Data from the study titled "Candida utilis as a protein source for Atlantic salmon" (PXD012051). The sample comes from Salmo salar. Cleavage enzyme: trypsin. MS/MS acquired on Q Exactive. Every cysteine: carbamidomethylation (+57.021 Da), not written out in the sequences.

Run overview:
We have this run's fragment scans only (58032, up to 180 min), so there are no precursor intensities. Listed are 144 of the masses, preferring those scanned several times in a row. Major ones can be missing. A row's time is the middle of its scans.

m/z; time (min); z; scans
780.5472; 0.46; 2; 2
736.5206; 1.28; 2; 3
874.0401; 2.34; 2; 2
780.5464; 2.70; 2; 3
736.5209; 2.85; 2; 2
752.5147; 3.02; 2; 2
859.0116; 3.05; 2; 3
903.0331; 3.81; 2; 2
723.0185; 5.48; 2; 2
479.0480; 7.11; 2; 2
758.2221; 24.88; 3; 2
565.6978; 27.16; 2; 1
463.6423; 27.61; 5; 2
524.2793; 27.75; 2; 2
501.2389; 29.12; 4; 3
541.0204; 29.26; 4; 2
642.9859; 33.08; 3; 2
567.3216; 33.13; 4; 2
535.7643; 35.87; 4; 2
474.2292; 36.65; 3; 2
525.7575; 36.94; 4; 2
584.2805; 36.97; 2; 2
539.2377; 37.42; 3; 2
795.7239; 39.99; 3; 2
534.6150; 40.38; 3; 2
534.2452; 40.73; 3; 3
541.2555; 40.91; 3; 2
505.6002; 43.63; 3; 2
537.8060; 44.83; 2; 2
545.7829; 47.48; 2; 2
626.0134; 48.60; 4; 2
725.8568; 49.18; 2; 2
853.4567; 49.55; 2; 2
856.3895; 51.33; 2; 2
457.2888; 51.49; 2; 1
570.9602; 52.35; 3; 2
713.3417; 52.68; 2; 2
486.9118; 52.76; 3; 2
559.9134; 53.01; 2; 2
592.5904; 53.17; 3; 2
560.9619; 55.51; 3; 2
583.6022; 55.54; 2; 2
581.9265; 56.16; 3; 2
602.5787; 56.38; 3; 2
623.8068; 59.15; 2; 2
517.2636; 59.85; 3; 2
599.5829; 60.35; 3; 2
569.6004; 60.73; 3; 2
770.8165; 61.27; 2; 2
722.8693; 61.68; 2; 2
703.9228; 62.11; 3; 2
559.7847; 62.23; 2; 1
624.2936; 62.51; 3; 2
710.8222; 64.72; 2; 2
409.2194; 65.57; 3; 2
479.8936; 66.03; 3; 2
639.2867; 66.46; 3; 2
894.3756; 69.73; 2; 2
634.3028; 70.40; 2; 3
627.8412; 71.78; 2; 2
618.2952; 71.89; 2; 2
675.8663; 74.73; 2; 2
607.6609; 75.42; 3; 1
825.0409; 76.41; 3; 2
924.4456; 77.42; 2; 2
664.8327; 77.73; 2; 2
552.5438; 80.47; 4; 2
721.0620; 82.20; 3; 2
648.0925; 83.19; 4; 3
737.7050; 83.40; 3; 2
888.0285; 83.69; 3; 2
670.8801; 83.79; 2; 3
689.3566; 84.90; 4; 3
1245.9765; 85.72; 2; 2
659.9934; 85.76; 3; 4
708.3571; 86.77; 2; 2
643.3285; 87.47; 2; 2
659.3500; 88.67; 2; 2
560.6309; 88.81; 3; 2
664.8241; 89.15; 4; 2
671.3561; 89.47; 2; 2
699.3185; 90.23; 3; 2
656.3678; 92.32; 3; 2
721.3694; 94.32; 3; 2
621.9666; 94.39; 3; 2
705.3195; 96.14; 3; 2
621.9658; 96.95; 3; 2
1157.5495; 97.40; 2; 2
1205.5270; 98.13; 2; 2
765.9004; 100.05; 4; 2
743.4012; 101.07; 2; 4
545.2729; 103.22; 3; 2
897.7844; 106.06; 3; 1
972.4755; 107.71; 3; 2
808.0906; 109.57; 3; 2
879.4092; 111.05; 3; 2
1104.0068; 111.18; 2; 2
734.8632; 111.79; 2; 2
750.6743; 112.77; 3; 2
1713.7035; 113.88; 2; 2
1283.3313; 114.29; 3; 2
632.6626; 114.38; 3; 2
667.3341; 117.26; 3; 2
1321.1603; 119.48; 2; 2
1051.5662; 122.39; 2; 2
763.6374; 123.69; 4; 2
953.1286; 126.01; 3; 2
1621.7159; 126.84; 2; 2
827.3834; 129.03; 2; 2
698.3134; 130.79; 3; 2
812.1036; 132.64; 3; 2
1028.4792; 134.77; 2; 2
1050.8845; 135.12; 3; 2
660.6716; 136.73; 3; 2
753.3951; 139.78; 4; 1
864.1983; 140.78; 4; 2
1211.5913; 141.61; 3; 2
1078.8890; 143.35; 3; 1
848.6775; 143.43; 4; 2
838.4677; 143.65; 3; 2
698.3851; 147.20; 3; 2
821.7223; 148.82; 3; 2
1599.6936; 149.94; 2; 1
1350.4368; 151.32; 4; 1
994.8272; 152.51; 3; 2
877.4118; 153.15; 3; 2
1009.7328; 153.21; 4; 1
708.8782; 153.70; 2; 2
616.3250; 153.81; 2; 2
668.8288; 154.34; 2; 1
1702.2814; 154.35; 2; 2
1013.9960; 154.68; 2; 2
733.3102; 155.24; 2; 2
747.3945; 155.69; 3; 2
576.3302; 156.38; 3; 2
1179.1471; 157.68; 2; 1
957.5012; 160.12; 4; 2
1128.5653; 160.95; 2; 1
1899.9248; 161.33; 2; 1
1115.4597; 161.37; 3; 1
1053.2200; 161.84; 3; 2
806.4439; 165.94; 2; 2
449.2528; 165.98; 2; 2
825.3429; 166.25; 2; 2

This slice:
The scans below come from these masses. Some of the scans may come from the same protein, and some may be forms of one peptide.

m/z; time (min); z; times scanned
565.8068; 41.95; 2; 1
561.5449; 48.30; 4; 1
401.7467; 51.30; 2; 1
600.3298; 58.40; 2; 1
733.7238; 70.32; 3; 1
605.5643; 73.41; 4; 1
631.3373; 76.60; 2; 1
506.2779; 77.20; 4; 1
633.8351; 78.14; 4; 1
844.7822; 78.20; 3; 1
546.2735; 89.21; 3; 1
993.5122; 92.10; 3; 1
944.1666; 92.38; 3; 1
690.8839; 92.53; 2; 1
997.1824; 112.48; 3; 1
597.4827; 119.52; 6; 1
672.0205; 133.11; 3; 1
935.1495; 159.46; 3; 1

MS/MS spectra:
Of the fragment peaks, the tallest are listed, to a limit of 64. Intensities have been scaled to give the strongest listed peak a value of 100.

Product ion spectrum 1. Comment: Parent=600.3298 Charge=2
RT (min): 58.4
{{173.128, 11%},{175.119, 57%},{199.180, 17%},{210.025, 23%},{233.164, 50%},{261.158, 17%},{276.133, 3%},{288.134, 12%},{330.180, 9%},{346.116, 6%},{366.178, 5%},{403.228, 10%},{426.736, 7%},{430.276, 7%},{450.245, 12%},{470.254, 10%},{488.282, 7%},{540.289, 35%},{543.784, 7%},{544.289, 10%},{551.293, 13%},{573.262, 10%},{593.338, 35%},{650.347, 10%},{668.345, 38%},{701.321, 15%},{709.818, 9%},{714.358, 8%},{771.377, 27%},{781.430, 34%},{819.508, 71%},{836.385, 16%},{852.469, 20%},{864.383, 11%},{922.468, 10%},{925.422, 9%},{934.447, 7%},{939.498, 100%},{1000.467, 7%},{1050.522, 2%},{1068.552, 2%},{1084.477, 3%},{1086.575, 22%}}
Proposed peptide: IFSALQHLDR
Posterior probability: 99%
Protein: GDH/6PGL endoplasmic bifunctional protein (LOC106582765, A0A1S3P282)
Labelled peaks: [(175.119, "y1"), (403.228, "y3"), (540.289, "y4"), (668.345, "y5"), (781.430, "y6"), (852.469, "y7"), (426.736, "y7++"), (939.498, "y8"), (470.254, "y8++"), (1086.575, "y9"), (543.784, "y9++"), (261.158, "b2"), (922.468, "y8-NH3"), (1068.552, "y9-H2O"), (330.180, "b3-H2O"), (233.164, "a2"), (366.178, "int(HLD)")]
Probably mixed in: ARSEEQYYGYTGAFR, charge 3, m/z 599.94; its peaks: y4 450.245, y5 551.293, b5 573.262, b6 701.321, y6 714.358, y7 771.377, b7 864.383

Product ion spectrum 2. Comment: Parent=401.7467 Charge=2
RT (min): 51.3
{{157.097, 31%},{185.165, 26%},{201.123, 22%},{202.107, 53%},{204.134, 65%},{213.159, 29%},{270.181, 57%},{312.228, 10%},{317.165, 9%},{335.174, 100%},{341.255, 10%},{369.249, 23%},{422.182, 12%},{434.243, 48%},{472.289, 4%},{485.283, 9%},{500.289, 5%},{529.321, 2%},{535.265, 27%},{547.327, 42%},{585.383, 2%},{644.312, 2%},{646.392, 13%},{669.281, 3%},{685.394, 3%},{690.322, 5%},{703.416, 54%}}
Proposed peptide: VGVLVMGK
Posterior probability: 99%
Protein: GDH/6PGL endoplasmic bifunctional protein (LOC106582765, A0A1S3P282)
Labelled peaks: [(204.134, "y2"), (335.174, "y3"), (434.243, "y4"), (547.327, "y5"), (646.392, "y6"), (703.416, "y7"), (157.097, "b2"), (369.249, "b4"), (317.165, "y3-H2O"), (341.255, "a4"), (185.165, "int(VL-CO)"), (213.159, "int(VL)"), (270.181, "int(GVL)"), (312.228, "int(VLV)")]

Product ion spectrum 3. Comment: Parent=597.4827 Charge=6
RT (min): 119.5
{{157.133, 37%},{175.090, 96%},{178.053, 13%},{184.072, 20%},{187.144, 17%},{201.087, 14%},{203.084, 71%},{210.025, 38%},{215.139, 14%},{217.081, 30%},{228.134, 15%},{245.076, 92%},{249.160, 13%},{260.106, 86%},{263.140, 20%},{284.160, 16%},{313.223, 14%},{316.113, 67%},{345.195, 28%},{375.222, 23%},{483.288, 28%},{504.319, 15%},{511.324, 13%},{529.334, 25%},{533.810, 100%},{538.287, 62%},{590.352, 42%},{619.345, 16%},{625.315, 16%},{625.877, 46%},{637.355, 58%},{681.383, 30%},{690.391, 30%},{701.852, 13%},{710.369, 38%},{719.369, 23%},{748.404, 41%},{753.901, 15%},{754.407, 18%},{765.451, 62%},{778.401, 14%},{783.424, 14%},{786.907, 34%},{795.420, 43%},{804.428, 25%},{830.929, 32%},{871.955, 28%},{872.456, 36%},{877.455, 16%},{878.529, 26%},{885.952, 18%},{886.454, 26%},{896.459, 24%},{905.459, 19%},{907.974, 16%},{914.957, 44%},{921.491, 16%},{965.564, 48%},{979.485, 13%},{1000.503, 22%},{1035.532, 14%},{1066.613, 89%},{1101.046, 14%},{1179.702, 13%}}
Proposed peptide: MAGLGLYGHYVRPHVGTYLDEAITSIKVYLDK
Posterior probability: 90%
Protein: Apolipoprotein A-II (apoa2, A0A1S3N7Q2)
Labelled peaks: [(375.222, "y3"), (538.287, "y4"), (637.355, "y5"), (765.451, "y6"), (878.529, "y7"), (965.564, "y8"), (483.288, "y8++"), (1066.613, "y9"), (533.810, "y9++"), (1179.702, "y10"), (590.352, "y10++"), (625.877, "y11++"), (690.391, "y12++"), (203.084, "b2"), (260.106, "b3"), (905.459, "b17++"), (1101.046, "b20++"), (619.345, "y5-H2O"), (681.383, "y12-H2O++"), (877.455, "y15-NH3++"), (896.459, "b17-H2O++"), (175.090, "a2"), (187.144, "int(IT-CO)"), (201.087, "int(EA)"), (215.139, "int(IT)"), (217.081, "int(DE-CO)"), (228.134, "int(GLG)"), (245.076, "int(DE)"), (263.140, "int(YV)"), (316.113, "int(DEA)"), (504.319, "int(IKVY)")]

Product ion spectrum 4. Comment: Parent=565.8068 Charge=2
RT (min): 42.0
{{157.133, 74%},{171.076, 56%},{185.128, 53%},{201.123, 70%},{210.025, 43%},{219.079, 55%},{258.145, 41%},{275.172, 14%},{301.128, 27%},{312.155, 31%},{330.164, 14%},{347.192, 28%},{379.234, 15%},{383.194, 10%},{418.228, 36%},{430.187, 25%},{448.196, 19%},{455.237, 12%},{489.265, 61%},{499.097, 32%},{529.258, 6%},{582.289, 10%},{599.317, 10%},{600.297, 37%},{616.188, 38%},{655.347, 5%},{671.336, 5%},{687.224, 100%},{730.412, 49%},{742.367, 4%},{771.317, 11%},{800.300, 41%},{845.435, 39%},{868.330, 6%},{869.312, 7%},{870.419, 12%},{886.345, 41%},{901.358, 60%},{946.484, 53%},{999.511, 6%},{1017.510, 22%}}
Proposed peptide: LATDLQAAAEK
Posterior probability: 99%
Protein: GDH/6PGL endoplasmic bifunctional protein (LOC106582765, A0A1S3P282)
Labelled peaks: [(347.192, "y3"), (418.228, "y4"), (489.265, "y5"), (730.412, "y7"), (845.435, "y8"), (946.484, "y9"), (1017.510, "y10"), (185.128, "b2"), (258.145, "y2-H2O"), (330.164, "y3-NH3"), (599.317, "y6-H2O"), (600.297, "y6-NH3"), (999.511, "y10-H2O"), (383.194, "b4-H2O"), (157.133, "a2")]

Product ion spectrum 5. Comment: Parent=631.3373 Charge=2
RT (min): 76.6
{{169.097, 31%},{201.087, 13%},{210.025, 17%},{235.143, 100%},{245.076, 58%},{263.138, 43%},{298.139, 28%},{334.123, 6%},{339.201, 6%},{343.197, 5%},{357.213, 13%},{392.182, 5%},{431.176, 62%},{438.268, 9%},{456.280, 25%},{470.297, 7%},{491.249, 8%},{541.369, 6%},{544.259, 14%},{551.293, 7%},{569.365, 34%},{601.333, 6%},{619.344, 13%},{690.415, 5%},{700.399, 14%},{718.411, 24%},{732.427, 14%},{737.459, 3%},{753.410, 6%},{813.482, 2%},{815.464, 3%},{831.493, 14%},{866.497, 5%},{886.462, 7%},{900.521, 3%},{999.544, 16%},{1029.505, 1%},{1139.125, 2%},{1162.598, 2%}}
Proposed peptide: VYLDKVLPAED
Posterior probability: 99%
Protein: Apolipoprotein A-II (apoa2, A0A1S3N7Q2)
Labelled peaks: [(334.123, "y3"), (431.176, "y4"), (544.259, "y5"), (999.544, "y9"), (1162.598, "y10"), (263.138, "b2"), (491.249, "b4"), (619.344, "b5"), (718.411, "b6"), (831.493, "b7"), (245.076, "y2-H2O"), (753.410, "y7-H2O"), (601.333, "b5-H2O"), (700.399, "b6-H2O"), (813.482, "b7-H2O"), (235.143, "a2"), (690.415, "a6"), (169.097, "int(PA)"), (201.087, "int(AE)"), (298.139, "int(PAE)"), (343.197, "int(DKV)"), (357.213, "int(LDK)"), (392.182, "int(YLD)"), (456.280, "int(LDKV)")]

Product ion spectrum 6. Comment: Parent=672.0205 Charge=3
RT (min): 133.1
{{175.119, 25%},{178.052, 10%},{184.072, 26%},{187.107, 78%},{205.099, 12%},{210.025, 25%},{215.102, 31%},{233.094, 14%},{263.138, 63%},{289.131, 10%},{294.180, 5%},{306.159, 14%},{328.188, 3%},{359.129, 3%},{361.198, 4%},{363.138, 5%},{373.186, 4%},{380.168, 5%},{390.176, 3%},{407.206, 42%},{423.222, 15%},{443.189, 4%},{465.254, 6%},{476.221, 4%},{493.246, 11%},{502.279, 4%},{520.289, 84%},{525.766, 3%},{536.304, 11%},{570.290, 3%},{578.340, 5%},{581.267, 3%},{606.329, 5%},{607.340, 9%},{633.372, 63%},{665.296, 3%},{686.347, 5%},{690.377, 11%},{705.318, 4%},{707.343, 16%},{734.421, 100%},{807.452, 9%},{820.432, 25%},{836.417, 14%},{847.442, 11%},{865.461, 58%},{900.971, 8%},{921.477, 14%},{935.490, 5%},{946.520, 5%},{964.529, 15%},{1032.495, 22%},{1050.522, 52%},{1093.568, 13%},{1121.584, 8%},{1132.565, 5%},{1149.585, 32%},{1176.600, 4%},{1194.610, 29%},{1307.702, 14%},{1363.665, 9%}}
Proposed peptide: DVIQNHLTEVMTLLTMR
Posterior probability: 99%
Protein: GDH/6PGL endoplasmic bifunctional protein (LOC106582765, A0A1S3P282)
Labelled peaks: [(175.119, "y1"), (306.159, "y2"), (407.206, "y3"), (520.289, "y4"), (633.372, "y5"), (734.421, "y6"), (865.461, "y7"), (964.529, "y8"), (1093.568, "y9"), (1194.610, "y10"), (1307.702, "y11"), (215.102, "b2"), (328.188, "b3"), (570.290, "b5"), (707.343, "b6"), (820.432, "b7"), (921.477, "b8"), (1050.522, "b9"), (525.766, "b9++"), (1149.585, "b10"), (289.131, "y2-NH3"), (390.176, "y3-NH3"), (502.279, "y4-H2O"), (847.442, "y7-H2O"), (946.520, "y8-H2O"), (1176.600, "y10-H2O"), (1132.565, "b10-NH3"), (1363.665, "b12-H2O"), (187.107, "a2"), (1121.584, "a10"), (205.099, "int(MT-CO)"), (233.094, "int(MT)"), (380.168, "int(QNH)")]

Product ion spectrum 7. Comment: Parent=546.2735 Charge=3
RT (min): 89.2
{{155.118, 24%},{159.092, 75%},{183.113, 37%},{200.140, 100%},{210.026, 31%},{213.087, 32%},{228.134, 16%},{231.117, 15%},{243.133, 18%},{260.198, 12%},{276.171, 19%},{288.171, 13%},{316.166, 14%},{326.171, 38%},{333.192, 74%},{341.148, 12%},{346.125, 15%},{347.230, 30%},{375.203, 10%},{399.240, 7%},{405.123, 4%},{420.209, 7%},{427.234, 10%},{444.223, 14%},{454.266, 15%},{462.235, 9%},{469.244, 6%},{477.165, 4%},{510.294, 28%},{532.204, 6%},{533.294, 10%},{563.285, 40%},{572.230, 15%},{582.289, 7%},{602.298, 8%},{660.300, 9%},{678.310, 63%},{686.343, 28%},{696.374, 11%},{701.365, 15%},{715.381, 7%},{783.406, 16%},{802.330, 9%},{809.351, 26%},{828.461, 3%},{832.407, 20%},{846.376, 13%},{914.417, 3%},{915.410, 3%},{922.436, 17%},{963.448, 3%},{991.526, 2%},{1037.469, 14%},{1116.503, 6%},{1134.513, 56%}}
Proposed peptide: NLFKPDLMDTEWK
Posterior probability: 99%
Protein: GDH/6PGL endoplasmic bifunctional protein (LOC106582765, A0A1S3P282)
Labelled peaks: [(333.192, "y2"), (462.235, "y3"), (563.285, "y4"), (678.310, "y5"), (809.351, "y6"), (922.436, "y7"), (1037.469, "y8"), (1134.513, "y9"), (228.134, "b2"), (375.203, "b3"), (715.381, "b6"), (828.461, "b7"), (316.166, "y2-NH3"), (444.223, "y3-H2O"), (660.300, "y5-H2O"), (1116.503, "y9-H2O"), (200.140, "a2"), (213.087, "int(PD)"), (276.171, "int(FK)"), (326.171, "int(PDL)"), (346.125, "int(DTE)"), (454.266, "int(KPDL)"), (477.165, "int(MDTE)"), (532.204, "int(DTEW)"), (159.092, "Imm-W")]

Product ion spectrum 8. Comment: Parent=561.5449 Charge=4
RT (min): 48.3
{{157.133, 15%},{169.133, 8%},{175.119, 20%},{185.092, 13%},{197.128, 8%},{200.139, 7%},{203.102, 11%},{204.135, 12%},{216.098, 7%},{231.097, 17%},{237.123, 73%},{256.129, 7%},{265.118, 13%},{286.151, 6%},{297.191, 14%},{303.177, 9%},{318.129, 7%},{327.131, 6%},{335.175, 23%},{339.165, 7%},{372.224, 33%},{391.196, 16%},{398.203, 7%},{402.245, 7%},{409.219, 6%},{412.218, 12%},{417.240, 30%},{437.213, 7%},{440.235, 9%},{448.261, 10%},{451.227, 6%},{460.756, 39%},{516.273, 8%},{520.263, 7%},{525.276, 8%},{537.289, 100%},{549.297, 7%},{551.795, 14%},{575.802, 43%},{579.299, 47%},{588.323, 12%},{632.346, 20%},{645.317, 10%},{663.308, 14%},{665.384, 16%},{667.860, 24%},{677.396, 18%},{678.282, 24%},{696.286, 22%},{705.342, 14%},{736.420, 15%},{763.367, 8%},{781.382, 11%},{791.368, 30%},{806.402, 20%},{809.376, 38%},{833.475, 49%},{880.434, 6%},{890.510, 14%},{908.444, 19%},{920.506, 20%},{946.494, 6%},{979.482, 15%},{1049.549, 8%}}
Proposed peptide: LDAHGDSLVALTESPAKPHQR via the M+1 peak
Posterior probability: 99%
Protein: GDH/6PGL endoplasmic bifunctional protein (LOC106582765, A0A1S3P282)
Labelled peaks: [(175.119, "y1"), (303.177, "y2"), (440.235, "y3"), (537.289, "y4"), (665.384, "y5"), (736.420, "y6"), (833.475, "y7"), (417.240, "y7++"), (920.506, "y8"), (460.756, "y8++"), (1049.549, "y9"), (525.276, "y9++"), (575.802, "y10++"), (632.346, "y11++"), (667.860, "y12++"), (437.213, "b4"), (696.286, "b7"), (809.376, "b8"), (908.444, "b9"), (979.482, "b10"), (705.342, "b14++"), (286.151, "y2-NH3"), (520.263, "y4-NH3"), (516.273, "y9-H2O++"), (678.282, "b7-H2O"), (791.368, "b8-H2O"), (409.219, "a4"), (781.382, "a8"), (185.092, "int(SP)"), (200.139, "int(AK)"), (203.102, "int(TE-CO)"), (231.097, "int(TE)"), (256.129, "int(SPA)"), (297.191, "int(PAK)"), (318.129, "int(TES)")]

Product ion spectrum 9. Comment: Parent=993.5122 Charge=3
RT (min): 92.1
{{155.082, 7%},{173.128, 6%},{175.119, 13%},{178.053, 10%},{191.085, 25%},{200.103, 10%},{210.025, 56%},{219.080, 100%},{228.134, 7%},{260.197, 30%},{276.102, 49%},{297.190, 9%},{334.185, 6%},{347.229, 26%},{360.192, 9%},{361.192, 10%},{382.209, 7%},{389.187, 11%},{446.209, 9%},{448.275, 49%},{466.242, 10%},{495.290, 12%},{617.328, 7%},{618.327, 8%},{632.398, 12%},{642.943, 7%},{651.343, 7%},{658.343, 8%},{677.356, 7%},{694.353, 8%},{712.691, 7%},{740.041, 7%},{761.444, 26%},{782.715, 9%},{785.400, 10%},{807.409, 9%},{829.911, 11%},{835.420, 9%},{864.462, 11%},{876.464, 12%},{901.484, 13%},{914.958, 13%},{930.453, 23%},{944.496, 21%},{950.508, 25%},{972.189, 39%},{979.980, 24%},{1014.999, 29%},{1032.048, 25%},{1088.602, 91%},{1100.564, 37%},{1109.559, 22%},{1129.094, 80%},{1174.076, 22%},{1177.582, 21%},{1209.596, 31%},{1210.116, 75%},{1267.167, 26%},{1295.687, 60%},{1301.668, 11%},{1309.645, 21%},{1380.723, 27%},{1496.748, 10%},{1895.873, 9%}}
Proposed peptide: unidentified

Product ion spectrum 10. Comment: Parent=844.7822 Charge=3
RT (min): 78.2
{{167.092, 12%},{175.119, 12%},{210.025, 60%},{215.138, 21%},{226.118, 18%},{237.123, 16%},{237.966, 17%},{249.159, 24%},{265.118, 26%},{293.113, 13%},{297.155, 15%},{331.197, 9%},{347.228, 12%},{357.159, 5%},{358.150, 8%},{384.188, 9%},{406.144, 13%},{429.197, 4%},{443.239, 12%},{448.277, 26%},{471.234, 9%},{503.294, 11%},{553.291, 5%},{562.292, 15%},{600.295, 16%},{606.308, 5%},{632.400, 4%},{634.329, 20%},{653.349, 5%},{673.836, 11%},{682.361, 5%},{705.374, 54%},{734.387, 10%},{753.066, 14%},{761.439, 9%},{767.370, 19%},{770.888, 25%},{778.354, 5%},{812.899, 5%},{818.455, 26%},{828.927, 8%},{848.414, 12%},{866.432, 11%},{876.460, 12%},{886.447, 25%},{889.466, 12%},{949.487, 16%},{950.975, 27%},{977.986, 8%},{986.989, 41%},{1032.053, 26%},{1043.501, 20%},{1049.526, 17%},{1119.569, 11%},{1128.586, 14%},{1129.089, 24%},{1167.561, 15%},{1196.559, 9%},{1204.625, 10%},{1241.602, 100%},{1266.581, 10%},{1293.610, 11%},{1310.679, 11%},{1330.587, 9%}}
Proposed peptide: LYGHYVRPHVGTYLDEAITSIK
Posterior probability: 90%
Protein: Apolipoprotein A-II (apoa2, A0A1S3N7Q2)
Labelled peaks: [(347.228, "y3"), (448.277, "y4"), (632.400, "y6"), (761.439, "y7"), (876.460, "y8"), (1310.679, "y12"), (705.374, "y13++"), (1128.586, "y20++"), (471.234, "b4"), (889.466, "b7"), (562.292, "b9++"), (828.927, "b14++"), (886.447, "b15++"), (950.975, "b16++"), (553.291, "b9-H2O++"), (1204.625, "b10-H2O"), (249.159, "a2"), (443.239, "a4"), (358.150, "int(YGH)"), (429.197, "int(LDEA)"), (1129.089, "y20++ isotope")]

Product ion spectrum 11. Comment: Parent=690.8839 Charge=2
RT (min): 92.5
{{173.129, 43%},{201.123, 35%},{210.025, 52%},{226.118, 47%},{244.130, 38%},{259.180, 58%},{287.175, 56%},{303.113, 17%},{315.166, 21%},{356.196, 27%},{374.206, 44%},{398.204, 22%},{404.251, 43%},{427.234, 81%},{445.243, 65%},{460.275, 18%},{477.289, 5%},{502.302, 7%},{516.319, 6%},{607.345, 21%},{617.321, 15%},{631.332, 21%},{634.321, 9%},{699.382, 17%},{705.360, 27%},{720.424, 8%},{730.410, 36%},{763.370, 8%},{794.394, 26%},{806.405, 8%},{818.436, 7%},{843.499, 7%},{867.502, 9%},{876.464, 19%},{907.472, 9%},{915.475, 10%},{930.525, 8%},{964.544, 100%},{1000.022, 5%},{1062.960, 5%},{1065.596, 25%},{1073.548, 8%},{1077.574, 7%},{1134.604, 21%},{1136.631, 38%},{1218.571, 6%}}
Proposed peptide: DKATPFLFEALK via the M+1 peak
Posterior probability: 99%
Protein: GDH/6PGL endoplasmic bifunctional protein (LOC106582765, A0A1S3P282)
Labelled peaks: [(460.275, "y4"), (607.345, "y5"), (720.424, "y6"), (867.502, "y7"), (964.544, "y8"), (1065.596, "y9"), (1136.631, "y10"), (244.130, "b2"), (315.166, "b3"), (617.321, "b11++"), (226.118, "b2-H2O"), (398.204, "b4-H2O"), (287.175, "a3"), (634.321, "int(PFLFE)"), (705.360, "int(PFLFEA)")]

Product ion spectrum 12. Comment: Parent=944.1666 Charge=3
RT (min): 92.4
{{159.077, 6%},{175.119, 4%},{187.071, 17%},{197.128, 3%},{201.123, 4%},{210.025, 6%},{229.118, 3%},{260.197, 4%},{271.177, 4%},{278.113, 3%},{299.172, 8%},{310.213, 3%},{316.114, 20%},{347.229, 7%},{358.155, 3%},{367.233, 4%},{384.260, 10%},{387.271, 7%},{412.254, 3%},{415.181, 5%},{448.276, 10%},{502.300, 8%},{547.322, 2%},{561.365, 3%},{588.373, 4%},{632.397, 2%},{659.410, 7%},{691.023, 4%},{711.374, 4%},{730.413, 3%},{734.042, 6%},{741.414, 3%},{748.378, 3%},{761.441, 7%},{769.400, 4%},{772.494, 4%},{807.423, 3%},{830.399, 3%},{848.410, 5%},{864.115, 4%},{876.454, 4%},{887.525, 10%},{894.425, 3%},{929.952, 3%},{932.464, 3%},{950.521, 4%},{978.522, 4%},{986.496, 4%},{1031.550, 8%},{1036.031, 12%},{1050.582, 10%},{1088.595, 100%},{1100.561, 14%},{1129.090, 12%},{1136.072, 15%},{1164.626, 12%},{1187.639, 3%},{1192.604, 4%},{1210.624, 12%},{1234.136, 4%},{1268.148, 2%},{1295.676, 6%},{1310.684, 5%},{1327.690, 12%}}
Against scan 10, this peptide measures about 298.15 Da heavier. Recurring here: that scan's y3, y4, y6, y7 and y12. Shifted by that mass, divided by the ion's charge: scan 10's b4 to 769.400 (b8 here), b7 to 1187.639 (b11 here), b9++ to 711.374 (b13++ here).
Proposed peptide: AGLGLYGHYVRPHVGTYLDEAITSIK
Posterior probability: 99%
Protein: Apolipoprotein A-II (apoa2, A0A1S3N7Q2)
Labelled peaks: [(260.197, "y2"), (347.229, "y3"), (448.276, "y4"), (561.365, "y5"), (632.397, "y6"), (761.441, "y7"), (1310.684, "y12"), (299.172, "b4"), (412.254, "b5"), (769.400, "b8"), (932.464, "b9"), (1187.639, "b11"), (711.374, "b13++"), (1234.136, "b23-NH3++"), (271.177, "a4"), (384.260, "a5")]

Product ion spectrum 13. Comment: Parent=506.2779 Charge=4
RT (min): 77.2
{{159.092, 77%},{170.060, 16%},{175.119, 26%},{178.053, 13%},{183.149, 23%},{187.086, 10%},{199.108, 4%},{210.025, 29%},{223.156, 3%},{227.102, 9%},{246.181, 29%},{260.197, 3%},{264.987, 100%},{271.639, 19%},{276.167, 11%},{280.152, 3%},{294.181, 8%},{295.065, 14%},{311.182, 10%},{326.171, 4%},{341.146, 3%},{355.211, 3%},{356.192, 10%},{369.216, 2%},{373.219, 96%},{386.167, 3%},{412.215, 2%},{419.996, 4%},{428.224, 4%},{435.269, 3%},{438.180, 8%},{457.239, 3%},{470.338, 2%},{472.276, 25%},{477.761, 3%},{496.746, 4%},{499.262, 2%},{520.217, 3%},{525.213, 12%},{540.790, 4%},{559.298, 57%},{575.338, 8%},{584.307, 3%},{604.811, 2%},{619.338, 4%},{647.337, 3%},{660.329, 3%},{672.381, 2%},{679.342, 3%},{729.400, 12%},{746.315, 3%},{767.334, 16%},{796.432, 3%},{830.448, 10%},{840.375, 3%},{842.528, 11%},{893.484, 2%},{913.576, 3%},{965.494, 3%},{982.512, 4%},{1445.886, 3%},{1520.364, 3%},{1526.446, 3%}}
Proposed peptide: VKDNPNKWPITGIWPTR
Posterior probability: 99%
Protein: GDH/6PGL endoplasmic bifunctional protein (LOC106582765, A0A1S3P282)
Labelled peaks: [(175.119, "y1"), (276.167, "y2"), (373.219, "y3"), (559.298, "y4"), (280.152, "y4++"), (672.381, "y5"), (729.400, "y6"), (830.448, "y7"), (472.276, "y8++"), (457.239, "b4"), (796.432, "b7"), (982.512, "b8"), (355.211, "y3-H2O"), (356.192, "y3-NH3"), (271.639, "y4-NH3++"), (326.171, "b3-NH3"), (965.494, "b8-NH3"), (199.108, "int(PT)"), (159.092, "Imm-W")]

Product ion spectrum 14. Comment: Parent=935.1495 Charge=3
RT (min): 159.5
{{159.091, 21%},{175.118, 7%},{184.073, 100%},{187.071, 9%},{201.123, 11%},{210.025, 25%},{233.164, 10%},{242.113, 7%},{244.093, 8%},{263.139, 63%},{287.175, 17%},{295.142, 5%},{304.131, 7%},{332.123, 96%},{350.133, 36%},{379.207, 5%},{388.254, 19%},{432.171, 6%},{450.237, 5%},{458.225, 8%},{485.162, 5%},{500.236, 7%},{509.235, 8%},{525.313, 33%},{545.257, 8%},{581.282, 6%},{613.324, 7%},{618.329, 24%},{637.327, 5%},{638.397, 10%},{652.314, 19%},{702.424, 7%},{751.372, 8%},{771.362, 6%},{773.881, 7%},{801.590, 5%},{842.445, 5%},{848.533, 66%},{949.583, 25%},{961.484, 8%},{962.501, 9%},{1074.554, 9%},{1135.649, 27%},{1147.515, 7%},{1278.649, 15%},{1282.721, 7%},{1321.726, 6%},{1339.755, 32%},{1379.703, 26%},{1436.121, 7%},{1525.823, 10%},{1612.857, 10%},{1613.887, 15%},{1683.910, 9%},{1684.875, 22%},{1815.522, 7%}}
Proposed peptide: DSFISTENLLASWGFWTPLLHGLAK
Posterior probability: 99%
Protein: GDH/6PGL endoplasmic bifunctional protein (LOC106582765, A0A1S3P282)
Labelled peaks: [(388.254, "y4"), (525.313, "y5"), (638.397, "y6"), (848.533, "y8"), (949.583, "y9"), (1135.649, "y10"), (1282.721, "y11"), (1339.755, "y12"), (1525.823, "y13"), (1612.857, "y14"), (1683.910, "y15"), (842.445, "y15++"), (350.133, "b3"), (201.123, "y2-NH3"), (1321.726, "y12-H2O"), (332.123, "b3-H2O"), (244.093, "int(EN)"), (379.207, "int(HGLA)"), (432.171, "int(STEN)"), (458.225, "int(TENL)"), (159.091, "Imm-W")]

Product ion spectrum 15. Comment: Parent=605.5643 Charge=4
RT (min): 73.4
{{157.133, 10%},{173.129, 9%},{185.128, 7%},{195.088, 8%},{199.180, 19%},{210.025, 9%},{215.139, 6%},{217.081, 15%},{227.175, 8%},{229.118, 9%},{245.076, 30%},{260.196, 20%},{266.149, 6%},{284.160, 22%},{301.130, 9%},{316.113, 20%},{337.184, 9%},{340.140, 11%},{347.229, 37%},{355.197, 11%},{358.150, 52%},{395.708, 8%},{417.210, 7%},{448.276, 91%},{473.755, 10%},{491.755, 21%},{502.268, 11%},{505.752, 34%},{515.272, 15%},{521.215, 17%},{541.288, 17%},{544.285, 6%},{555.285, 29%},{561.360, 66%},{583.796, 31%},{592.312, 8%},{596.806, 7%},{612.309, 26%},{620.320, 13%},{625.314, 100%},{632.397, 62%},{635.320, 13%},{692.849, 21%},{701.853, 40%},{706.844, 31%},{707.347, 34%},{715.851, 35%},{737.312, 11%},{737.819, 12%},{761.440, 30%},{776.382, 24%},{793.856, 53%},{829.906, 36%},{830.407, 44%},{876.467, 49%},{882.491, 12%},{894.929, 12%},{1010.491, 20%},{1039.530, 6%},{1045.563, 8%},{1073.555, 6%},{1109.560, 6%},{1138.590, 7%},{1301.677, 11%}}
Against scan 10, this peptide measures about 113.10 Da lighter. Recurring here: scan 10's y3, y4, y6, y7 and y8. Shifted by that mass, divided by the ion's charge: that scan's b7 to 776.382 (b6 here), b9++ to 505.752 (b8++ here), b15++ to 829.906 (b14++ here).
Proposed peptide: YGHYVRPHVGTYLDEAITSIK
Posterior probability: 99%
Protein: Apolipoprotein A-II (apoa2, A0A1S3N7Q2)
Labelled peaks: [(260.196, "y2"), (347.229, "y3"), (448.276, "y4"), (561.360, "y5"), (632.397, "y6"), (761.440, "y7"), (876.467, "y8"), (358.150, "b3"), (521.215, "b4"), (776.382, "b6"), (1010.491, "b8"), (505.752, "b8++"), (1109.560, "b9"), (555.285, "b9++"), (583.796, "b10++"), (715.851, "b12++"), (829.906, "b14++"), (340.140, "b3-H2O"), (625.314, "b11-H2O++"), (706.844, "b12-H2O++"), (157.133, "int(AI-CO)"), (185.128, "int(AI)"), (195.088, "int(GH)"), (215.139, "int(IT)"), (217.081, "int(DE-CO)"), (229.118, "int(LD)"), (245.076, "int(DE)"), (301.130, "int(HY)"), (316.113, "int(DEA)"), (707.347, "b12-H2O++ isotope"), (830.407, "b14++ isotope")]

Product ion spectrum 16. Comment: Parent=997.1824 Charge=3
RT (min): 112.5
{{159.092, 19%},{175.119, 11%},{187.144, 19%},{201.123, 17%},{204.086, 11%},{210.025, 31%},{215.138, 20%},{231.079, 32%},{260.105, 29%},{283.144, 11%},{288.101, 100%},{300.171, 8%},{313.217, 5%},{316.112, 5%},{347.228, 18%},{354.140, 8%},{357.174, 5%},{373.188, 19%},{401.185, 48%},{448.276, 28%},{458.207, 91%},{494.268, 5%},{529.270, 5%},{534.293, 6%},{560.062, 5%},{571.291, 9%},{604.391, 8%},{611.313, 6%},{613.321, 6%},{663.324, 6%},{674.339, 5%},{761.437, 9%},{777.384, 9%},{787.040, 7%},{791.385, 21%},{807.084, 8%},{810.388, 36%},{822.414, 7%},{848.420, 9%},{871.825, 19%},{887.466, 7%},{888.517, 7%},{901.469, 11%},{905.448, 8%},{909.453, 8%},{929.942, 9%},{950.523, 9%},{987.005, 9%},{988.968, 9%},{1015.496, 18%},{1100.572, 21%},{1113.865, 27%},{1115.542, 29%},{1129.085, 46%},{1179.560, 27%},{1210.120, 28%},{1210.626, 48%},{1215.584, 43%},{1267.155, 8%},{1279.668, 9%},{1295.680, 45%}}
Proposed peptide: [Formyl]-MAGLGLYGHYVRPHVGTYLDEAITSIK
Posterior probability: 40%
Protein: Apolipoprotein A-II (apoa2, A0A1S3N7Q2), if the peptide is right
Labelled peaks: [(347.228, "y3"), (448.276, "y4"), (761.437, "y7"), (1210.120, "y21++"), (231.079, "b2"), (288.101, "b3"), (401.185, "b4"), (458.207, "b5"), (571.291, "b6"), (1179.560, "b21++"), (260.105, "a3"), (373.188, "a4"), (316.112, "int(DEA)"), (1210.626, "y21++ isotope")]

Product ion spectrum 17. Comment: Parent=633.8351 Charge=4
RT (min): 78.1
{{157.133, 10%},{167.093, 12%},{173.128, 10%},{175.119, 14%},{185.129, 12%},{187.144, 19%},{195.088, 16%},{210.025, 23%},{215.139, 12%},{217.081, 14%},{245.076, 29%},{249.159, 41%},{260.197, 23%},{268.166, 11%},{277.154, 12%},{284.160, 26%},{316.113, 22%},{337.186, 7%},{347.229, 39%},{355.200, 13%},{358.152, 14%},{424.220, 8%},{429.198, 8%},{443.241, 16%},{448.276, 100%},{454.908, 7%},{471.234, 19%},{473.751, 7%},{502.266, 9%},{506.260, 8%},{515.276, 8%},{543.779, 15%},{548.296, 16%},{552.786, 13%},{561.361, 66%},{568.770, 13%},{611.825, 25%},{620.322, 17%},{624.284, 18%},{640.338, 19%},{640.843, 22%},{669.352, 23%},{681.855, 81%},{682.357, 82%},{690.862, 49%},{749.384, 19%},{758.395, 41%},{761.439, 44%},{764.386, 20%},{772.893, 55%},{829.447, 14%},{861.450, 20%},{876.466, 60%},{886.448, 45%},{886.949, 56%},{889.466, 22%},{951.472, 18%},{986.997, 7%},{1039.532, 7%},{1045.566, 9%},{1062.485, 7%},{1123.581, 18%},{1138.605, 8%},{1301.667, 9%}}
Same neutral mass as scan 10, at another charge and at about the same time. Recurring here: scan 10's b4, b7, b15++, y3, y4, y7 and y8.
Proposed peptide: LYGHYVRPHVGTYLDEAITSIK
Posterior probability: 99%
Protein: Apolipoprotein A-II (apoa2, A0A1S3N7Q2)
Labelled peaks: [(260.197, "y2"), (347.229, "y3"), (448.276, "y4"), (561.361, "y5"), (761.439, "y7"), (876.466, "y8"), (277.154, "b2"), (471.234, "b4"), (889.466, "b7"), (1123.581, "b9"), (611.825, "b10++"), (640.338, "b11++"), (690.862, "b12++"), (886.448, "b15++"), (681.855, "b12-H2O++"), (249.159, "a2"), (443.241, "a4"), (157.133, "int(AI-CO)"), (167.093, "int(GH-CO)"), (185.129, "int(AI)"), (187.144, "int(IT-CO)"), (195.088, "int(GH)"), (215.139, "int(IT)"), (217.081, "int(DE-CO)"), (245.076, "int(DE)"), (316.113, "int(DEA)"), (358.152, "int(YGH)"), (429.198, "int(LDEA)"), (640.843, "b11++ isotope"), (682.357, "b12-H2O++ isotope"), (886.949, "b15++ isotope")]

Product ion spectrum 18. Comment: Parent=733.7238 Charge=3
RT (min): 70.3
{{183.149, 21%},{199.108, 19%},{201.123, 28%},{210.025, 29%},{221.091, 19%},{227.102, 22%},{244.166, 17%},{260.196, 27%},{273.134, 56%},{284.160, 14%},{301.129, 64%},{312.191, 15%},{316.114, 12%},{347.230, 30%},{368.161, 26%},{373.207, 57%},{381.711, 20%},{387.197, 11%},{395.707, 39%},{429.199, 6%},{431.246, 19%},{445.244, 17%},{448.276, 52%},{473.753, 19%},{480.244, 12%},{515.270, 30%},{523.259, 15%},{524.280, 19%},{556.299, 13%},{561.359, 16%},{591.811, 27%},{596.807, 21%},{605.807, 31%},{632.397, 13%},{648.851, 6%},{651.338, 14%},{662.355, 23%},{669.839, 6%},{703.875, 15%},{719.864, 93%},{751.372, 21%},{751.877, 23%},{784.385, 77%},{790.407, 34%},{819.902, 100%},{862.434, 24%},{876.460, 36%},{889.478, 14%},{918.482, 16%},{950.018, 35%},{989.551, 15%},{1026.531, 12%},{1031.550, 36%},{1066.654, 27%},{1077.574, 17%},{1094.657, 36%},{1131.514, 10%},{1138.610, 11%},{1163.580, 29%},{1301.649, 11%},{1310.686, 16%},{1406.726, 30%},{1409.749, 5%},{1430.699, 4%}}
Compared with scan 15, the neutral mass is about 220.08 Da lighter. The peaks in common include scan 15's y2, y3, y4, y5, y6 and y8. Shifted by that mass, divided by the ion's charge: scan 15's b4 to 301.129 (b2 here), b6 to 556.299 (b4 here), b8 to 790.407 (b6 here), b8++ to 395.707 (b6++ here), b9 to 889.478 (b7 here).
Proposed peptide: HYVRPHVGTYLDEAITSIK
Posterior probability: 99%
Protein: Apolipoprotein A-II (apoa2, A0A1S3N7Q2)
Labelled peaks: [(260.196, "y2"), (347.230, "y3"), (448.276, "y4"), (561.359, "y5"), (632.397, "y6"), (876.460, "y8"), (989.551, "y9"), (1310.686, "y12"), (1409.749, "y13"), (950.018, "y17++"), (1031.550, "y18++"), (301.129, "b2"), (556.299, "b4"), (790.407, "b6"), (395.707, "b6++"), (889.478, "b7"), (445.244, "b7++"), (473.753, "b8++"), (524.280, "b9++"), (605.807, "b10++"), (662.355, "b11++"), (719.864, "b12++"), (784.385, "b13++"), (819.902, "b14++"), (431.246, "y4-NH3"), (387.197, "b6-NH3++"), (515.270, "b9-H2O++"), (596.807, "b10-H2O++"), (273.134, "a2"), (201.123, "int(SI)"), (316.114, "int(DEA)"), (373.207, "int(AITS)"), (429.199, "int(LDEA)")]

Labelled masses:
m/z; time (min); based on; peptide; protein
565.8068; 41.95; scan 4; LATDLQAAAEK; GDH/6PGL endoplasmic bifunctional protein (A0A1S3P282)
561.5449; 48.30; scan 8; LDAHGDSLVALTESPAKPHQR via the M+1 peak; GDH/6PGL endoplasmic bifunctional protein (A0A1S3P282)
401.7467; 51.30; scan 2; VGVLVMGK; GDH/6PGL endoplasmic bifunctional protein (A0A1S3P282)
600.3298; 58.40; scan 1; IFSALQHLDR; GDH/6PGL endoplasmic bifunctional protein (A0A1S3P282)
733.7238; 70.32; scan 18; HYVRPHVGTYLDEAITSIK; apoa2
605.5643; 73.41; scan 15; YGHYVRPHVGTYLDEAITSIK; apoa2
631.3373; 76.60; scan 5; VYLDKVLPAED; apoa2
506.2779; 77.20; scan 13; VKDNPNKWPITGIWPTR; GDH/6PGL endoplasmic bifunctional protein (A0A1S3P282)
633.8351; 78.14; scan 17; LYGHYVRPHVGTYLDEAITSIK; apoa2
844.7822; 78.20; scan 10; LYGHYVRPHVGTYLDEAITSIK; apoa2
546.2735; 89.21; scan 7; NLFKPDLMDTEWK; GDH/6PGL endoplasmic bifunctional protein (A0A1S3P282)
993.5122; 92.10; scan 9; unlabelled; -
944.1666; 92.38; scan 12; AGLGLYGHYVRPHVGTYLDEAITSIK; apoa2
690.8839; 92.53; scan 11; DKATPFLFEALK via the M+1 peak; GDH/6PGL endoplasmic bifunctional protein (A0A1S3P282)
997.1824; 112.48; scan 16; [Formyl]-MAGLGLYGHYVRPHVGTYLDEAITSIK (only a guess); apoa2, if the peptide is right
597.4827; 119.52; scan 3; MAGLGLYGHYVRPHVGTYLDEAITSIKVYLDK; apoa2
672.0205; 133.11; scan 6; DVIQNHLTEVMTLLTMR; GDH/6PGL endoplasmic bifunctional protein (A0A1S3P282)
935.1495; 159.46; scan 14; DSFISTENLLASWGFWTPLLHGLAK; GDH/6PGL endoplasmic bifunctional protein (A0A1S3P282)

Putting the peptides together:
- Scans 1, 2, 4, 6, 7, 8, 11, 13 and 14: 9 peptides of GDH/6PGL endoplasmic bifunctional protein (LOC106582765, A0A1S3P282). These scans cover residues 79-90, 270-286, 304-313, 420-432, 475-499, 571-581, 712-732, 746-753 and 765-781 of its 795 residues.
- Scans 3, 5, 10, 12, 15, 17 and 18: 6 peptides of Apolipoprotein A-II (apoa2, A0A1S3N7Q2). These scans cover residues 106-143 of its 143 residues. Scan 16 may belong here too.